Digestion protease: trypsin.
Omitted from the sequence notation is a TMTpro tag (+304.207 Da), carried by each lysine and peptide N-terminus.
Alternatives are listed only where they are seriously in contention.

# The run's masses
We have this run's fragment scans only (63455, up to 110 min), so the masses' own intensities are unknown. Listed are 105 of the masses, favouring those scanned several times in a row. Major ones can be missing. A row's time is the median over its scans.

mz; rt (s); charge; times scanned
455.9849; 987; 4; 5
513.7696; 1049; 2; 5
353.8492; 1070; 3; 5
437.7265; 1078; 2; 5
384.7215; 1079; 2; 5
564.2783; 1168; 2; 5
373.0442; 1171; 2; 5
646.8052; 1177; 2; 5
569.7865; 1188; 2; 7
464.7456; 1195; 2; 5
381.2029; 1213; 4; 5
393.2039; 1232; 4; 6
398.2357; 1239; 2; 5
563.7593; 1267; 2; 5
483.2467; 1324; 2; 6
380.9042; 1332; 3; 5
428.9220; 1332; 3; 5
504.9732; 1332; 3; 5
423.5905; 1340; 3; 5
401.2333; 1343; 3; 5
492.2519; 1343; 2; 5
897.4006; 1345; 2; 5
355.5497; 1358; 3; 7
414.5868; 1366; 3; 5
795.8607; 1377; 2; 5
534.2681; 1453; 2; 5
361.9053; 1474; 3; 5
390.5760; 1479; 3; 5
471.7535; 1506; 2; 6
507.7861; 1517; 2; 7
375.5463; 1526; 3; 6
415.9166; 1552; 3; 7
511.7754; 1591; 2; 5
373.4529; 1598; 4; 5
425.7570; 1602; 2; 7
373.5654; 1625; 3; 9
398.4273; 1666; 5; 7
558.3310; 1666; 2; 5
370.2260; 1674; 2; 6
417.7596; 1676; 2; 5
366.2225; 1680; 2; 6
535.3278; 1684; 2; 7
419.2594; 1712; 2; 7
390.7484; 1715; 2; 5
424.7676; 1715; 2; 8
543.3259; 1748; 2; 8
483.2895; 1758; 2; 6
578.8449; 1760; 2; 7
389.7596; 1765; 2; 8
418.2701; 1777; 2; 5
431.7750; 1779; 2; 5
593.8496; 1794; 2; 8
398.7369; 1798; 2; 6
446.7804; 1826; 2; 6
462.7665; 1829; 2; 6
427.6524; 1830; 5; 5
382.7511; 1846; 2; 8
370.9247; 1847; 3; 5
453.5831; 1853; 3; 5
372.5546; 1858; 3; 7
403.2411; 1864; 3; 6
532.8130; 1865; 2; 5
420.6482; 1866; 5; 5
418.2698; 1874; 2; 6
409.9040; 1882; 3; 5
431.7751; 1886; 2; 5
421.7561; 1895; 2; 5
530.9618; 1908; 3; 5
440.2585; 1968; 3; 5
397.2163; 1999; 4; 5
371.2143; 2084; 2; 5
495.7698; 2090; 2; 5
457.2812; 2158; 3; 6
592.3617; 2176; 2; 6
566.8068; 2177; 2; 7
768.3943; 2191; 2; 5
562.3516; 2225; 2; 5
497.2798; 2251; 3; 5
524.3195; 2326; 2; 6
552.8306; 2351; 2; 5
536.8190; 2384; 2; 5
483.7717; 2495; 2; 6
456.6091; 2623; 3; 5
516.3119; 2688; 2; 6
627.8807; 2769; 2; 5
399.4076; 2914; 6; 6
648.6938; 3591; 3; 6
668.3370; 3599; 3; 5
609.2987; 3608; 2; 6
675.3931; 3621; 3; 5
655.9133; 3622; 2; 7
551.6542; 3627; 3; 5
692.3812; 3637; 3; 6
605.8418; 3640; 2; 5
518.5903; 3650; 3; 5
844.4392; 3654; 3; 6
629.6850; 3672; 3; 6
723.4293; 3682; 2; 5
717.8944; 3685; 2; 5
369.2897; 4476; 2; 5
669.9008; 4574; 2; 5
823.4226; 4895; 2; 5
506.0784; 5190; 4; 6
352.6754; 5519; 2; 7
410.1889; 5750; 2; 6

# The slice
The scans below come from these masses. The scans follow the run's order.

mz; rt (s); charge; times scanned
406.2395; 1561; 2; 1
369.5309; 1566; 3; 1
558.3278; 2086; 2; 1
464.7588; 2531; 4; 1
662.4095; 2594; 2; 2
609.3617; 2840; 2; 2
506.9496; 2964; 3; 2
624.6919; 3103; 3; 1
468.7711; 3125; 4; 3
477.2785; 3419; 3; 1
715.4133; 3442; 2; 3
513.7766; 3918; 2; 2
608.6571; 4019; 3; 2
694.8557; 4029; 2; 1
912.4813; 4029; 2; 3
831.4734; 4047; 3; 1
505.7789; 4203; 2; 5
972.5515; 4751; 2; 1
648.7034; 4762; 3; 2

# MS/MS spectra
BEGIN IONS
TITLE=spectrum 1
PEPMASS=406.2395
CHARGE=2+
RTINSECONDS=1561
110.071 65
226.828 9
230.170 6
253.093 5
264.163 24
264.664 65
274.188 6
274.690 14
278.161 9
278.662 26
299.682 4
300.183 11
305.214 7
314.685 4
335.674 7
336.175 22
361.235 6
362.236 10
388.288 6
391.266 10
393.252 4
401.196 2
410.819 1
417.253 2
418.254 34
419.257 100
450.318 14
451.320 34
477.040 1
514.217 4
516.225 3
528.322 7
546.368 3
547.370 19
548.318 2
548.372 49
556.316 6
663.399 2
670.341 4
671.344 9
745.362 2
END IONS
Candidate peptides: unassigned

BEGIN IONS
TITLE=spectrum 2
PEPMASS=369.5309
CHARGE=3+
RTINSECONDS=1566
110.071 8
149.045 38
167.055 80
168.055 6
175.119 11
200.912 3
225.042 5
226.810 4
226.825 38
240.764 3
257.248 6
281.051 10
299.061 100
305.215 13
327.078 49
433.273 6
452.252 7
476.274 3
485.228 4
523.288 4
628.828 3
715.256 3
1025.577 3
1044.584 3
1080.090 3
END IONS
Candidate peptides: no reliable match

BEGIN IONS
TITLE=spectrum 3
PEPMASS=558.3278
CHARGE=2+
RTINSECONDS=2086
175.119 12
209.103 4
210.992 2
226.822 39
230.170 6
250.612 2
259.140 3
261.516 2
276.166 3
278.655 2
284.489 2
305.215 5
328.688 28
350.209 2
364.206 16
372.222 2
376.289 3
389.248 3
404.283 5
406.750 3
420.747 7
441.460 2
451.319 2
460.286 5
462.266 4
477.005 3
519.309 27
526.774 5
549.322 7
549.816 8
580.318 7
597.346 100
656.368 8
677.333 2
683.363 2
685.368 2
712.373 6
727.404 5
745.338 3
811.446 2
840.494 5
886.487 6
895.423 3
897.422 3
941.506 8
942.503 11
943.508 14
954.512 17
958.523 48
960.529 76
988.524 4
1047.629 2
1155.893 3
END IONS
Candidate peptides:
1) VDHALTR - firm
Fragment assignments: y_1 = 175.119 | HA internal = 209.103 | y_2-NH3 = 259.140 | y_2 = 276.166 | whole tag = 305.215 | b_4++ = 364.206 | y_3-NH3 = 372.222 | a_1 = 376.289 | y_3 = 389.248 | b_1 = 404.283 | b_5++ = 420.747 | y_4 = 460.286 | b_6-H2O++ = 462.266 | b_2 = 519.309 | precursor-H2O++ = 549.322 | precursor-NH3++ = 549.816 | y_5-NH3 = 580.318 | y_5 = 597.346 | b_3 = 656.368 | y_6 = 712.373 | b_4 = 727.404 | b_5 = 840.494

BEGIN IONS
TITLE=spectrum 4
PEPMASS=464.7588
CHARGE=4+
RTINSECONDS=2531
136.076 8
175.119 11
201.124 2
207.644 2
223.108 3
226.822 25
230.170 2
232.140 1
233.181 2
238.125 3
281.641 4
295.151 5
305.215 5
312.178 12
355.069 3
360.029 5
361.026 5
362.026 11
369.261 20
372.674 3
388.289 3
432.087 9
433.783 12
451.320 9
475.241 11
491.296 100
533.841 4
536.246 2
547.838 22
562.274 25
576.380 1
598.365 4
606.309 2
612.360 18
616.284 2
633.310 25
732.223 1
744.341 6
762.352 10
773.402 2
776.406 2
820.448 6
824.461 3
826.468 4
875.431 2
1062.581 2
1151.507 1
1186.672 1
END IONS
Candidate peptides:
1) KEDLEASYHR - firm
Fragment assignments: Y immonium = 136.076 | y_1 = 175.119 | y_3++ = 238.125 | y_4++ = 281.641 | y_2-NH3 = 295.151 | whole tag = 305.215 | y_2 = 312.178 | b_1++ = 369.261 | y_6-H2O++ = 372.674 | b_2++ = 433.783 | y_3 = 475.241 | b_3++ = 491.296 | b_4++ = 547.838 | y_4 = 562.274 | b_5++ = 612.360 | y_5-NH3 = 616.284 | y_5 = 633.310 | y_6-H2O = 744.341 | y_6 = 762.352 | y_7 = 875.431

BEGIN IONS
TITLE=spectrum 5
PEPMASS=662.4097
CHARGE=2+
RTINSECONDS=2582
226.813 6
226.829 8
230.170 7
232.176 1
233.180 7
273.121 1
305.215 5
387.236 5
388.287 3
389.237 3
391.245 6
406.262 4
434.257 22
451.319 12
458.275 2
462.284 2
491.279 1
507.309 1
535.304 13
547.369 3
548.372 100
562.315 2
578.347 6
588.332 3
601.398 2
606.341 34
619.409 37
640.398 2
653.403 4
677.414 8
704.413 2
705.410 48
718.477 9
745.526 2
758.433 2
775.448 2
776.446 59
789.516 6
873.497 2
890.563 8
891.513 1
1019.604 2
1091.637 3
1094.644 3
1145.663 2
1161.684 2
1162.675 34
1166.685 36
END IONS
Candidate peptides:
1) Q(deam)TAVAPK - firm
Fragment assignments: whole tag = 305.215 | a_1 = 406.262 | b_1 = 434.257 | y_1 = 451.319 | a_2 = 507.309 | b_2 = 535.304 | y_2 = 548.372 | a_3 = 578.347 | b_3-H2O = 588.332 | y_3-H2O = 601.398 | b_3 = 606.341 | y_3 = 619.409 | precursor-H2O++ = 653.403 | a_4 = 677.414 | b_4 = 705.410 | y_4 = 718.477 | b_5-H2O = 758.433 | b_5 = 776.446 | y_5 = 789.516 | b_6 = 873.497 | y_6 = 890.563

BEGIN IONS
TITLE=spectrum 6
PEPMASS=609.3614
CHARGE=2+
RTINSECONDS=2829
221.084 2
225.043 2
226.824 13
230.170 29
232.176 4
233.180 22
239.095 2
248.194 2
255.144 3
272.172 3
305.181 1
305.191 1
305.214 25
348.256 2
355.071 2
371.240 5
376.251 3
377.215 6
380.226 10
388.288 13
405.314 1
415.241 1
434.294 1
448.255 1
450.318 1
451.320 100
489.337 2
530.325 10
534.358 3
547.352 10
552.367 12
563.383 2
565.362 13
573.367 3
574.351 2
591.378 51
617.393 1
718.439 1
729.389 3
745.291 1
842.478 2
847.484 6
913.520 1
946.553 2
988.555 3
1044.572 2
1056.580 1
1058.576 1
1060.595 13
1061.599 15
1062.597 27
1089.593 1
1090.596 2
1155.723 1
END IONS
Candidate peptides:
1) AIGATEVPR - good
Fragment assignments: y_2-NH3 = 255.144 | y_2 = 272.172 | whole tag = 305.214 | a_1 = 348.256 | y_3 = 371.240 | b_1 = 376.251 | b_2 = 489.337 | b_4 = 617.393 | b_5 = 718.439 | y_7 = 729.389 | y_8 = 842.478 | b_6 = 847.484 | b_7 = 946.553

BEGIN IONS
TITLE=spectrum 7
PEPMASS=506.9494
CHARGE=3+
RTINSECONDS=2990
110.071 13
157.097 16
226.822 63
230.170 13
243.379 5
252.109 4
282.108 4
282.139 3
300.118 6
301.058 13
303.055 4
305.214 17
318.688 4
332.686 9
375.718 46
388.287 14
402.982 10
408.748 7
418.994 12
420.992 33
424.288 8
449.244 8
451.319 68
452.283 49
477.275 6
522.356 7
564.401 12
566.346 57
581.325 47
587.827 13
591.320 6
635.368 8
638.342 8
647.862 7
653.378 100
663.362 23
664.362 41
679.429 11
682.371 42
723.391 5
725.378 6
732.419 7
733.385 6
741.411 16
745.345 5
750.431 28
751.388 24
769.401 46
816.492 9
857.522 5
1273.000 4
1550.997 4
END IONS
Candidate peptides:
1) FETSPSDK - firm
Fragment assignments: PSD-H2O internal = 282.108 | PSD internal = 300.118 | whole tag = 305.214 | y_4++ = 375.718 | a_1 = 424.288 | y_1 = 451.319 | b_1 = 452.283 | y_2 = 566.346 | b_2 = 581.325 | y_3-H2O = 635.368 | y_3 = 653.378 | b_3-H2O = 664.362 | b_3 = 682.371 | y_4-H2O = 732.419 | a_4 = 741.411 | y_4 = 750.431 | b_4-H2O = 751.388 | b_4 = 769.401

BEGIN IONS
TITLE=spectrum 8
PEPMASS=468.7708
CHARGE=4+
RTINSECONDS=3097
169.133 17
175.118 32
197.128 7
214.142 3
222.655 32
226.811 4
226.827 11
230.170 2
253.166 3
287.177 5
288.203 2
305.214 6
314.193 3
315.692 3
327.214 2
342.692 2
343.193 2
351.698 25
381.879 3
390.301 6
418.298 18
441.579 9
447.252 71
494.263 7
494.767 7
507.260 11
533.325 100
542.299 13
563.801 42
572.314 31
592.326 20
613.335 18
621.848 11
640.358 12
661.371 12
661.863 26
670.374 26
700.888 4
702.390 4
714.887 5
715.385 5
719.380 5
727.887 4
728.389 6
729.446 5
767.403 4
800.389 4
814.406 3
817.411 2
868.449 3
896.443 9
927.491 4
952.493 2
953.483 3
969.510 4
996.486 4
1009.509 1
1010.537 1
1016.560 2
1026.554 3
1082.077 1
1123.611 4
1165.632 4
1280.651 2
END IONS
Candidate peptides:
1) LDPVIGRDEEIRR - firm
Fragment assignments: PV-CO internal = 169.133 | y_1 = 175.118 | PV internal = 197.128 | y_3-NH3++ = 214.142 | y_3++ = 222.655 | y_4++ = 287.177 | whole tag = 305.214 | y_2-NH3 = 314.193 | IGR internal = 327.214 | y_5-H2O++ = 342.692 | y_5++ = 351.698 | y_9+++ = 381.879 | a_1 = 390.301 | b_1 = 418.298 | y_11+++ = 447.252 | y_8-NH3++ = 507.260 | b_2 = 533.325 | y_9-NH3++ = 563.801 | y_9++ = 572.314 | y_10-NH3++ = 613.335 | y_10++ = 621.848 | y_11-H2O++ = 661.371 | y_11-NH3++ = 661.863 | y_11++ = 670.374 | y_5 = 702.390 | b_10++ = 714.887 | b_10++ iso1 = 715.385 | y_12-NH3++ = 719.380 | y_12++ = 727.887 | y_12++ iso1 = 728.389 | b_4 = 729.446 | y_6-NH3 = 800.389 | y_6 = 817.411

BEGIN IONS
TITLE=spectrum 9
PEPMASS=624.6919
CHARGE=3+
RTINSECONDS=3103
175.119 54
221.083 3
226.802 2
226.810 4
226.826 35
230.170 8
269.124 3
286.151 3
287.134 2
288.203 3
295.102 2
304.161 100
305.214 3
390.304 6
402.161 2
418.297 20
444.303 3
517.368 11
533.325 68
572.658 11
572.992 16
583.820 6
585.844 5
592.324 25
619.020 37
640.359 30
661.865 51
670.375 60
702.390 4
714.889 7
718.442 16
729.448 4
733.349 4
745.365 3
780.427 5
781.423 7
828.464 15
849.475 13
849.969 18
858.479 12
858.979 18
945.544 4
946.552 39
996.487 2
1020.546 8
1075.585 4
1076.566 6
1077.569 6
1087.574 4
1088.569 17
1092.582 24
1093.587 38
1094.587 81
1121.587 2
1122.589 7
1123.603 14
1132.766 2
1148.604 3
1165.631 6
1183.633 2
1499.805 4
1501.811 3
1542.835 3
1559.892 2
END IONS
Same neutral mass as scan 8, in a different charge state and at about the same time. Shared peaks include that scan's b_1, b_2, b_4, b_10++, y_1, y_5 and y_11++.
Candidate peptides:
1) LDPVIGRDEEIRR - firm
Fragment assignments: y_1 = 175.119 | whole tag = 305.214 | a_1 = 390.304 | b_1 = 418.297 | y_3 = 444.303 | b_2 = 533.325 | b_8++ = 585.844 | precursor-NH3+++ = 619.020 | y_11-NH3++ = 661.865 | y_11++ = 670.375 | y_5 = 702.390 | b_10++ = 714.889 | b_4 = 729.448 | b_12++ = 849.475 | b_12++ iso1 = 849.969

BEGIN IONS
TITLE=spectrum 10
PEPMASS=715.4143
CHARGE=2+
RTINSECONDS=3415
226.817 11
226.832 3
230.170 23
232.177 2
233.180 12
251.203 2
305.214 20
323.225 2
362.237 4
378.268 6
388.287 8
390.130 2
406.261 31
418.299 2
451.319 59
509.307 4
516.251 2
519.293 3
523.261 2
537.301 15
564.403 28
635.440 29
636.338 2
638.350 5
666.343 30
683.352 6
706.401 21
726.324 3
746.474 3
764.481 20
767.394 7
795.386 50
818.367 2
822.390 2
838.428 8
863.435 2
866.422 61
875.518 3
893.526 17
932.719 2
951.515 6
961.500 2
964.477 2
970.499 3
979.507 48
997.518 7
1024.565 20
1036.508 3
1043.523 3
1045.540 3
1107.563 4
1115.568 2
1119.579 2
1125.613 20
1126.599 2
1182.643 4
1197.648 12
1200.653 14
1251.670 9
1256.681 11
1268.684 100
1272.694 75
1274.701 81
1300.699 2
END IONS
Candidate peptides:
1) TMEEALK - firm
Fragment assignments: whole tag = 305.214 | a_1 = 378.268 | MEE internal = 390.130 | b_1 = 406.261 | y_1 = 451.319 | a_2 = 509.307 | b_2-H2O = 519.293 | b_2 = 537.301 | y_2 = 564.403 | y_3 = 635.440 | a_3 = 638.350 | b_3 = 666.343 | precursor-H2O++ = 706.401 | y_4-H2O = 746.474 | y_4 = 764.481 | a_4 = 767.394 | b_4 = 795.386 | a_5 = 838.428 | b_5 = 866.422 | y_5-H2O = 875.518 | y_5 = 893.526 | a_6 = 951.515 | b_6-H2O = 961.500 | b_6 = 979.507 | y_6 = 1024.565

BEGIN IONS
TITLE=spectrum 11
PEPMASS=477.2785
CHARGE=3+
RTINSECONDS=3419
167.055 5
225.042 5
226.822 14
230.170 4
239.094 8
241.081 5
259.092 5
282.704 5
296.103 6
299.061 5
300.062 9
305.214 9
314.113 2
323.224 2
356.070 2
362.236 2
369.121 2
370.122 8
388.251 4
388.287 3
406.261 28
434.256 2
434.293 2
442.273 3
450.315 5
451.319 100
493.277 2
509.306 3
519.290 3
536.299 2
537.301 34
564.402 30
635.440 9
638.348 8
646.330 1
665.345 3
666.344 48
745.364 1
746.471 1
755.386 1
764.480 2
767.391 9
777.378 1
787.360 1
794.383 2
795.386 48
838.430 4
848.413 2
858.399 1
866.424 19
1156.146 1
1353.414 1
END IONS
The same neutral mass as scan 10, in a different charge state and at about the same time. Shared peaks include scan 10's b_2, b_3, b_4, b_5, y_1, y_2, y_3 and y_4.
Candidate peptides:
1) TMEEALK - firm
Fragment assignments: EE-H2O internal = 241.081 | EE internal = 259.092 | y_2++ = 282.704 | whole tag = 305.214 | b_1 = 406.261 | y_1-NH3 = 434.293 | y_1 = 451.319 | a_2 = 509.306 | b_2-H2O = 519.290 | b_2 = 537.301 | y_2 = 564.402 | y_3 = 635.440 | a_3 = 638.348 | b_3 = 666.344 | y_4-H2O = 746.471 | y_4 = 764.480 | a_4 = 767.391 | b_4-H2O = 777.378 | b_4 = 795.386 | a_5 = 838.430 | b_5-H2O = 848.413 | b_5 = 866.424

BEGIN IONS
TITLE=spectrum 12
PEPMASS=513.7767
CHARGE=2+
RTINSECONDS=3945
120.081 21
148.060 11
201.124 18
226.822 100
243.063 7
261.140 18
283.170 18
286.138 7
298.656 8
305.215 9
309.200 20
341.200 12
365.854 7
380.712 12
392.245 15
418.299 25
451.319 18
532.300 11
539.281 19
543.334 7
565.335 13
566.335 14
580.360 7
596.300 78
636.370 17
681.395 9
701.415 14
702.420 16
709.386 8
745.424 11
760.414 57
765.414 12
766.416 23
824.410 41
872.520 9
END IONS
Candidate peptides:
1) SM(ox)GIDIA - fair
Fragment assignments: GID internal = 286.138 | whole tag = 305.215 | b_1 = 392.245 | b_3-CH4SO = 532.300 | b_2 = 539.281 | b_3 = 596.300 | a_4 = 681.395 | b_4 = 709.386 | b_5-CH4SO = 760.414 | b_5 = 824.410

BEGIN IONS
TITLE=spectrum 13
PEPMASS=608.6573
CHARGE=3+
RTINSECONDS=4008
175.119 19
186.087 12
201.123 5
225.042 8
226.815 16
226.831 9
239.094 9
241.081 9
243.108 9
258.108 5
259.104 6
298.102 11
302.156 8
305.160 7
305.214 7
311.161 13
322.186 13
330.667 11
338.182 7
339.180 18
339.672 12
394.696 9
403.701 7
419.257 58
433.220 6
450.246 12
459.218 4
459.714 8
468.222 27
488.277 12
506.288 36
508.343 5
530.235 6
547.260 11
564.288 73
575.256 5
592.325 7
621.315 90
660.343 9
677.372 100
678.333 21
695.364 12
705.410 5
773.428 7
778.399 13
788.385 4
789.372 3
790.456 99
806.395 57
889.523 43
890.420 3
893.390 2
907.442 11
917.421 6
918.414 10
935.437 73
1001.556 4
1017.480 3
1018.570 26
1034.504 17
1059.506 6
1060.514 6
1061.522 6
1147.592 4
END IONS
Candidate peptides:
1) NSDGQEVLLNQFR - firm
Fragment assignments: y_1 = 175.119 | GQ internal = 186.087 | NQ internal = 243.108 | QE internal = 258.108 | y_2-NH3 = 305.160 | whole tag = 305.214 | y_2 = 322.186 | b_1 = 419.257 | y_3-NH3 = 433.220 | y_3 = 450.246 | b_2-H2O = 488.277 | b_2 = 506.288 | y_4-NH3 = 547.260 | y_4 = 564.288 | b_3 = 621.315 | y_5-NH3 = 660.343 | y_5 = 677.372 | b_4 = 678.333 | y_6-NH3 = 773.428 | a_5 = 778.399 | b_5-H2O = 788.385 | b_5-NH3 = 789.372 | y_6 = 790.456 | b_5 = 806.395 | y_7 = 889.523 | a_6 = 907.442 | b_6-H2O = 917.421 | b_6-NH3 = 918.414 | b_6 = 935.437 | b_7-NH3 = 1017.480 | y_8 = 1018.570 | b_7 = 1034.504 | b_8 = 1147.592

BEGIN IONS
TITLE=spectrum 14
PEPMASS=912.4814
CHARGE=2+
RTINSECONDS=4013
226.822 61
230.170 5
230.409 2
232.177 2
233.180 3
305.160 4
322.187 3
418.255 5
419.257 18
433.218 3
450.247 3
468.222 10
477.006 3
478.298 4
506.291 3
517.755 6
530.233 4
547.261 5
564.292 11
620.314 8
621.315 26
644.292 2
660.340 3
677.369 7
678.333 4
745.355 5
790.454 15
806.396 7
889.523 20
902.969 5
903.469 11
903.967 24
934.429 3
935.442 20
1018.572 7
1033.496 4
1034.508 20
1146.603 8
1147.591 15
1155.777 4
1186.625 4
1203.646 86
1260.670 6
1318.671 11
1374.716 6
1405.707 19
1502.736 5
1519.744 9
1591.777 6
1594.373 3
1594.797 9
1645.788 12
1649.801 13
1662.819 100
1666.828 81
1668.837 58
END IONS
Same neutral mass as scan 13, at another charge and at about the same time. Shared peaks include scan 13's b_8, y_2, y_3, y_4, y_5, y_6, y_7 and y_8.
Candidate peptides:
1) NSDGQEVLLNQFR - firm
Fragment assignments: y_2-NH3 = 305.160 | y_2 = 322.187 | b_1 = 419.257 | y_3-NH3 = 433.218 | y_3 = 450.247 | a_2 = 478.298 | b_2 = 506.291 | y_4-NH3 = 547.261 | y_4 = 564.292 | b_3 = 621.315 | y_5 = 677.369 | b_4 = 678.333 | y_6 = 790.454 | b_5 = 806.396 | y_7 = 889.523 | precursor-H2O++ = 903.469 | precursor-NH3++ = 903.967 | b_6 = 935.442 | y_8 = 1018.572 | b_7 = 1034.508 | b_8 = 1147.591 | y_10-NH3 = 1186.625 | y_10 = 1203.646 | b_9 = 1260.670 | y_11 = 1318.671 | b_10 = 1374.716 | y_12 = 1405.707

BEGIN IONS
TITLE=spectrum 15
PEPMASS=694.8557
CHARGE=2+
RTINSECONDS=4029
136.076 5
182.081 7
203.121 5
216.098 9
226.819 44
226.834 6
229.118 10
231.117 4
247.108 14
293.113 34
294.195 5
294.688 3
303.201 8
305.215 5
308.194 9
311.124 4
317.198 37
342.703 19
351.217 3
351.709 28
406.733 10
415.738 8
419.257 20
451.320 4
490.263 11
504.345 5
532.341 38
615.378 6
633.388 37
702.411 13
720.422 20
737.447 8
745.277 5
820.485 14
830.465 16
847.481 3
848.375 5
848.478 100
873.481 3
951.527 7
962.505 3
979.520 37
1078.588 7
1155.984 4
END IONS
Candidate peptides:
1) NLTSQMVEY - firm
Fragment assignments: Y immonium = 136.076 | y_1 = 182.081 | MV-CO internal = 203.121 | SQ internal = 216.098 | VE internal = 229.118 | MV internal = 231.117 | y_2-H2O = 293.113 | whole tag = 305.215 | y_2 = 311.124 | b_1 = 419.257 | a_2 = 504.345 | b_2 = 532.341 | b_3-H2O = 615.378 | b_3 = 633.388 | b_4-H2O = 702.411 | b_4 = 720.422 | a_5 = 820.485 | b_5-H2O = 830.465 | b_5 = 848.478 | a_6 = 951.527 | b_6 = 979.520 | b_7 = 1078.588

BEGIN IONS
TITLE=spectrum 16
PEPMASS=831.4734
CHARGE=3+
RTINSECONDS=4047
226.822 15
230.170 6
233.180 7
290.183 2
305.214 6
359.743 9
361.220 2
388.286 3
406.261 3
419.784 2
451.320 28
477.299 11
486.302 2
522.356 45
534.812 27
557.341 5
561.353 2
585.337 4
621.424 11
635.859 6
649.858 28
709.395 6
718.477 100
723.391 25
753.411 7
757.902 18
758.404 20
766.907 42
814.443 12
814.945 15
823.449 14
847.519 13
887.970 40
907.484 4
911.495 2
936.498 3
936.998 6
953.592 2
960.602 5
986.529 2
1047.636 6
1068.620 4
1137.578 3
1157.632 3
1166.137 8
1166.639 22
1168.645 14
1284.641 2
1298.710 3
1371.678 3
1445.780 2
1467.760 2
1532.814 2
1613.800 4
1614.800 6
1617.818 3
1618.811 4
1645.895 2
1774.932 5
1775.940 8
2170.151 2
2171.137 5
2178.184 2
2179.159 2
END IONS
Candidate peptides:
1) TKDDTEFSLEPVAK - firm
Fragment assignments: whole tag = 305.214 | y_4++ = 359.743 | b_1 = 406.261 | b_2++ = 419.784 | y_1 = 451.320 | b_3++ = 477.299 | y_2 = 522.356 | b_4++ = 534.812 | b_5++ = 585.337 | y_3 = 621.424 | b_6++ = 649.858 | y_4 = 718.477 | b_7++ = 723.391 | b_8-H2O++ = 757.902 | b_8-H2O++ iso1 = 758.404 | b_8++ = 766.907 | b_9-H2O++ = 814.443 | b_9-H2O++ iso1 = 814.945 | b_9++ = 823.449 | y_5 = 847.519 | b_10++ = 887.970 | b_11++ = 936.498 | b_11++ iso1 = 936.998 | b_3 = 953.592 | y_6 = 960.602 | y_7 = 1047.636 | b_4 = 1068.620 | b_6 = 1298.710 | b_7 = 1445.780 | b_8 = 1532.814 | b_9 = 1645.895 | b_10 = 1774.932 | b_10 iso1 = 1775.940

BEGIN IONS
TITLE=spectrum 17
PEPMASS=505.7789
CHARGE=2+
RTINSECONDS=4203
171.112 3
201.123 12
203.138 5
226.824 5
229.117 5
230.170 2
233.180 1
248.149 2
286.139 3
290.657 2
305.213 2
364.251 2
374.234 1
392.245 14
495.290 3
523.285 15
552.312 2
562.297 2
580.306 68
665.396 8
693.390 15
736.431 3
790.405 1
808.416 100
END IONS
Candidate peptides:
1) SMGIDIA - fair
Fragment assignments: GI internal = 171.112 | ID-CO internal = 201.123 | y_2 = 203.138 | ID internal = 229.117 | GID internal = 286.139 | whole tag = 305.213 | a_1 = 364.251 | b_1 = 392.245 | a_2 = 495.290 | b_2 = 523.285 | a_3 = 552.312 | b_3-H2O = 562.297 | b_3 = 580.306 | a_4 = 665.396 | b_4 = 693.390 | b_5-H2O = 790.405 | b_5 = 808.416

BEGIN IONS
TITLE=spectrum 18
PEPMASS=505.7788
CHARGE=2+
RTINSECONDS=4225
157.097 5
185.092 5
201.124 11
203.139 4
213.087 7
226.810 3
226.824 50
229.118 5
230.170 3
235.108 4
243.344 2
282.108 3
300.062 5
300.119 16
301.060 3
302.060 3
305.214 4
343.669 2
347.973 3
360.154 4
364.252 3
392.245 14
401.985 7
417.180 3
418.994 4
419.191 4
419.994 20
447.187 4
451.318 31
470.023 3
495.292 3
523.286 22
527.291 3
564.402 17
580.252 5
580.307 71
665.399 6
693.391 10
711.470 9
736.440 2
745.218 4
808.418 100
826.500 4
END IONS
Candidate peptides:
1) SMGIDIA - speculative
Fragment assignments: ID-CO internal = 201.124 | y_2 = 203.139 | ID internal = 229.118 | whole tag = 305.214 | a_1 = 364.252 | b_1 = 392.245 | MGID internal = 417.180 | a_2 = 495.292 | b_2 = 523.286 | b_3 = 580.307 | a_4 = 665.399 | b_4 = 693.391 | b_5 = 808.418

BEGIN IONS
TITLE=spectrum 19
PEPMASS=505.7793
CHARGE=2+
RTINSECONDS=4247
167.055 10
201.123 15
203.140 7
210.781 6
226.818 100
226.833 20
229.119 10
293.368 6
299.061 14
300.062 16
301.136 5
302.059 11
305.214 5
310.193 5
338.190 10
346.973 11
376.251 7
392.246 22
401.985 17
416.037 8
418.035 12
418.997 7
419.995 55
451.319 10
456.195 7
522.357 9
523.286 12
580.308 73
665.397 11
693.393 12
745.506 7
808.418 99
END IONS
Candidate peptides:
1) SMGIDIA - fair
Fragment assignments: y_2 = 203.140 | whole tag = 305.214 | b_1 = 392.246 | b_2 = 523.286 | b_3 = 580.308 | a_4 = 665.397 | b_4 = 693.393 | b_5 = 808.418

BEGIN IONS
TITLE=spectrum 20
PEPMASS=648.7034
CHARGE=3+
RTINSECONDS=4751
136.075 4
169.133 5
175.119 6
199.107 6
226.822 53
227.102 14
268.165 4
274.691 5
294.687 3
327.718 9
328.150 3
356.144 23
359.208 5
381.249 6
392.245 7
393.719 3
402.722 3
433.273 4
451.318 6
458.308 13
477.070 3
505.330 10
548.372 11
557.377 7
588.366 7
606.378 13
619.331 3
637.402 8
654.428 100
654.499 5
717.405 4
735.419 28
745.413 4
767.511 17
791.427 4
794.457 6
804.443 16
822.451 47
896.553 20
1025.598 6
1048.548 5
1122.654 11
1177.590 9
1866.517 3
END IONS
Candidate peptides:
1) SLTESPEEIPVALVR - firm
Fragment assignments: y_1 = 175.119 | PE-CO internal = 199.107 | PE internal = 227.102 | PVA internal = 268.165 | y_6++ = 327.718 | PEE internal = 356.144 | IPVA internal = 381.249 | b_1 = 392.245 | y_4 = 458.308 | b_2 = 505.330 | y_5 = 557.377 | b_3-H2O = 588.366 | b_3 = 606.378 | y_6-NH3 = 637.402 | y_6 = 654.428 | b_4-H2O = 717.405 | b_4 = 735.419 | y_7 = 767.511 | a_5 = 794.457 | b_5-H2O = 804.443 | b_5 = 822.451 | y_8 = 896.553 | y_9 = 1025.598 | b_7 = 1048.548 | y_10 = 1122.654 | b_8 = 1177.590

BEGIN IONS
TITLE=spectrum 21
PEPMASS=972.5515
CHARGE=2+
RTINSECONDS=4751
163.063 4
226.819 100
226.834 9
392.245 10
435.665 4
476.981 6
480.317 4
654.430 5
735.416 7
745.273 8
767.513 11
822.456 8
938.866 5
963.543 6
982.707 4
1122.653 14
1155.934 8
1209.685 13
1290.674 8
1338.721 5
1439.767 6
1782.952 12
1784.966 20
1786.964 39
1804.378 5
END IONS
Same neutral mass as scan 20, in a different charge state and at about the same time. Shared peaks include scan 20's b_1, b_4, b_5, y_6, y_7 and y_10.
Candidate peptides:
1) SLTESPEEIPVALVR - firm
Fragment assignments: b_1 = 392.245 | PVALV internal = 480.317 | y_6 = 654.430 | b_4 = 735.416 | y_7 = 767.513 | b_5 = 822.456 | precursor-H2O++ = 963.543 | y_10 = 1122.653 | y_11 = 1209.685 | b_9 = 1290.674 | y_12 = 1338.721 | y_13 = 1439.767

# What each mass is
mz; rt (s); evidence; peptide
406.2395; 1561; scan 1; unassigned
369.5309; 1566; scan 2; unassigned
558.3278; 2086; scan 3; VDHALTR
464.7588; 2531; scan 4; KEDLEASYHR
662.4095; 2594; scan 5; Q(deam)TAVAPK
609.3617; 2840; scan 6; AIGATEVPR
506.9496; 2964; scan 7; FETSPSDK
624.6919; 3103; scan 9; LDPVIGRDEEIRR
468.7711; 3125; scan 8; LDPVIGRDEEIRR
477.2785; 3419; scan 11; TMEEALK
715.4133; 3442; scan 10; TMEEALK
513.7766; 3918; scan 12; SM(ox)GIDIA (uncertain)
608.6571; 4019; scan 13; NSDGQEVLLNQFR
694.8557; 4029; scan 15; NLTSQMVEY
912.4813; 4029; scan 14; NSDGQEVLLNQFR
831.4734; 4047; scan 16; TKDDTEFSLEPVAK
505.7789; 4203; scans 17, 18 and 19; SMGIDIA (uncertain)
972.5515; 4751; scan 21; SLTESPEEIPVALVR
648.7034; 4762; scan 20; SLTESPEEIPVALVR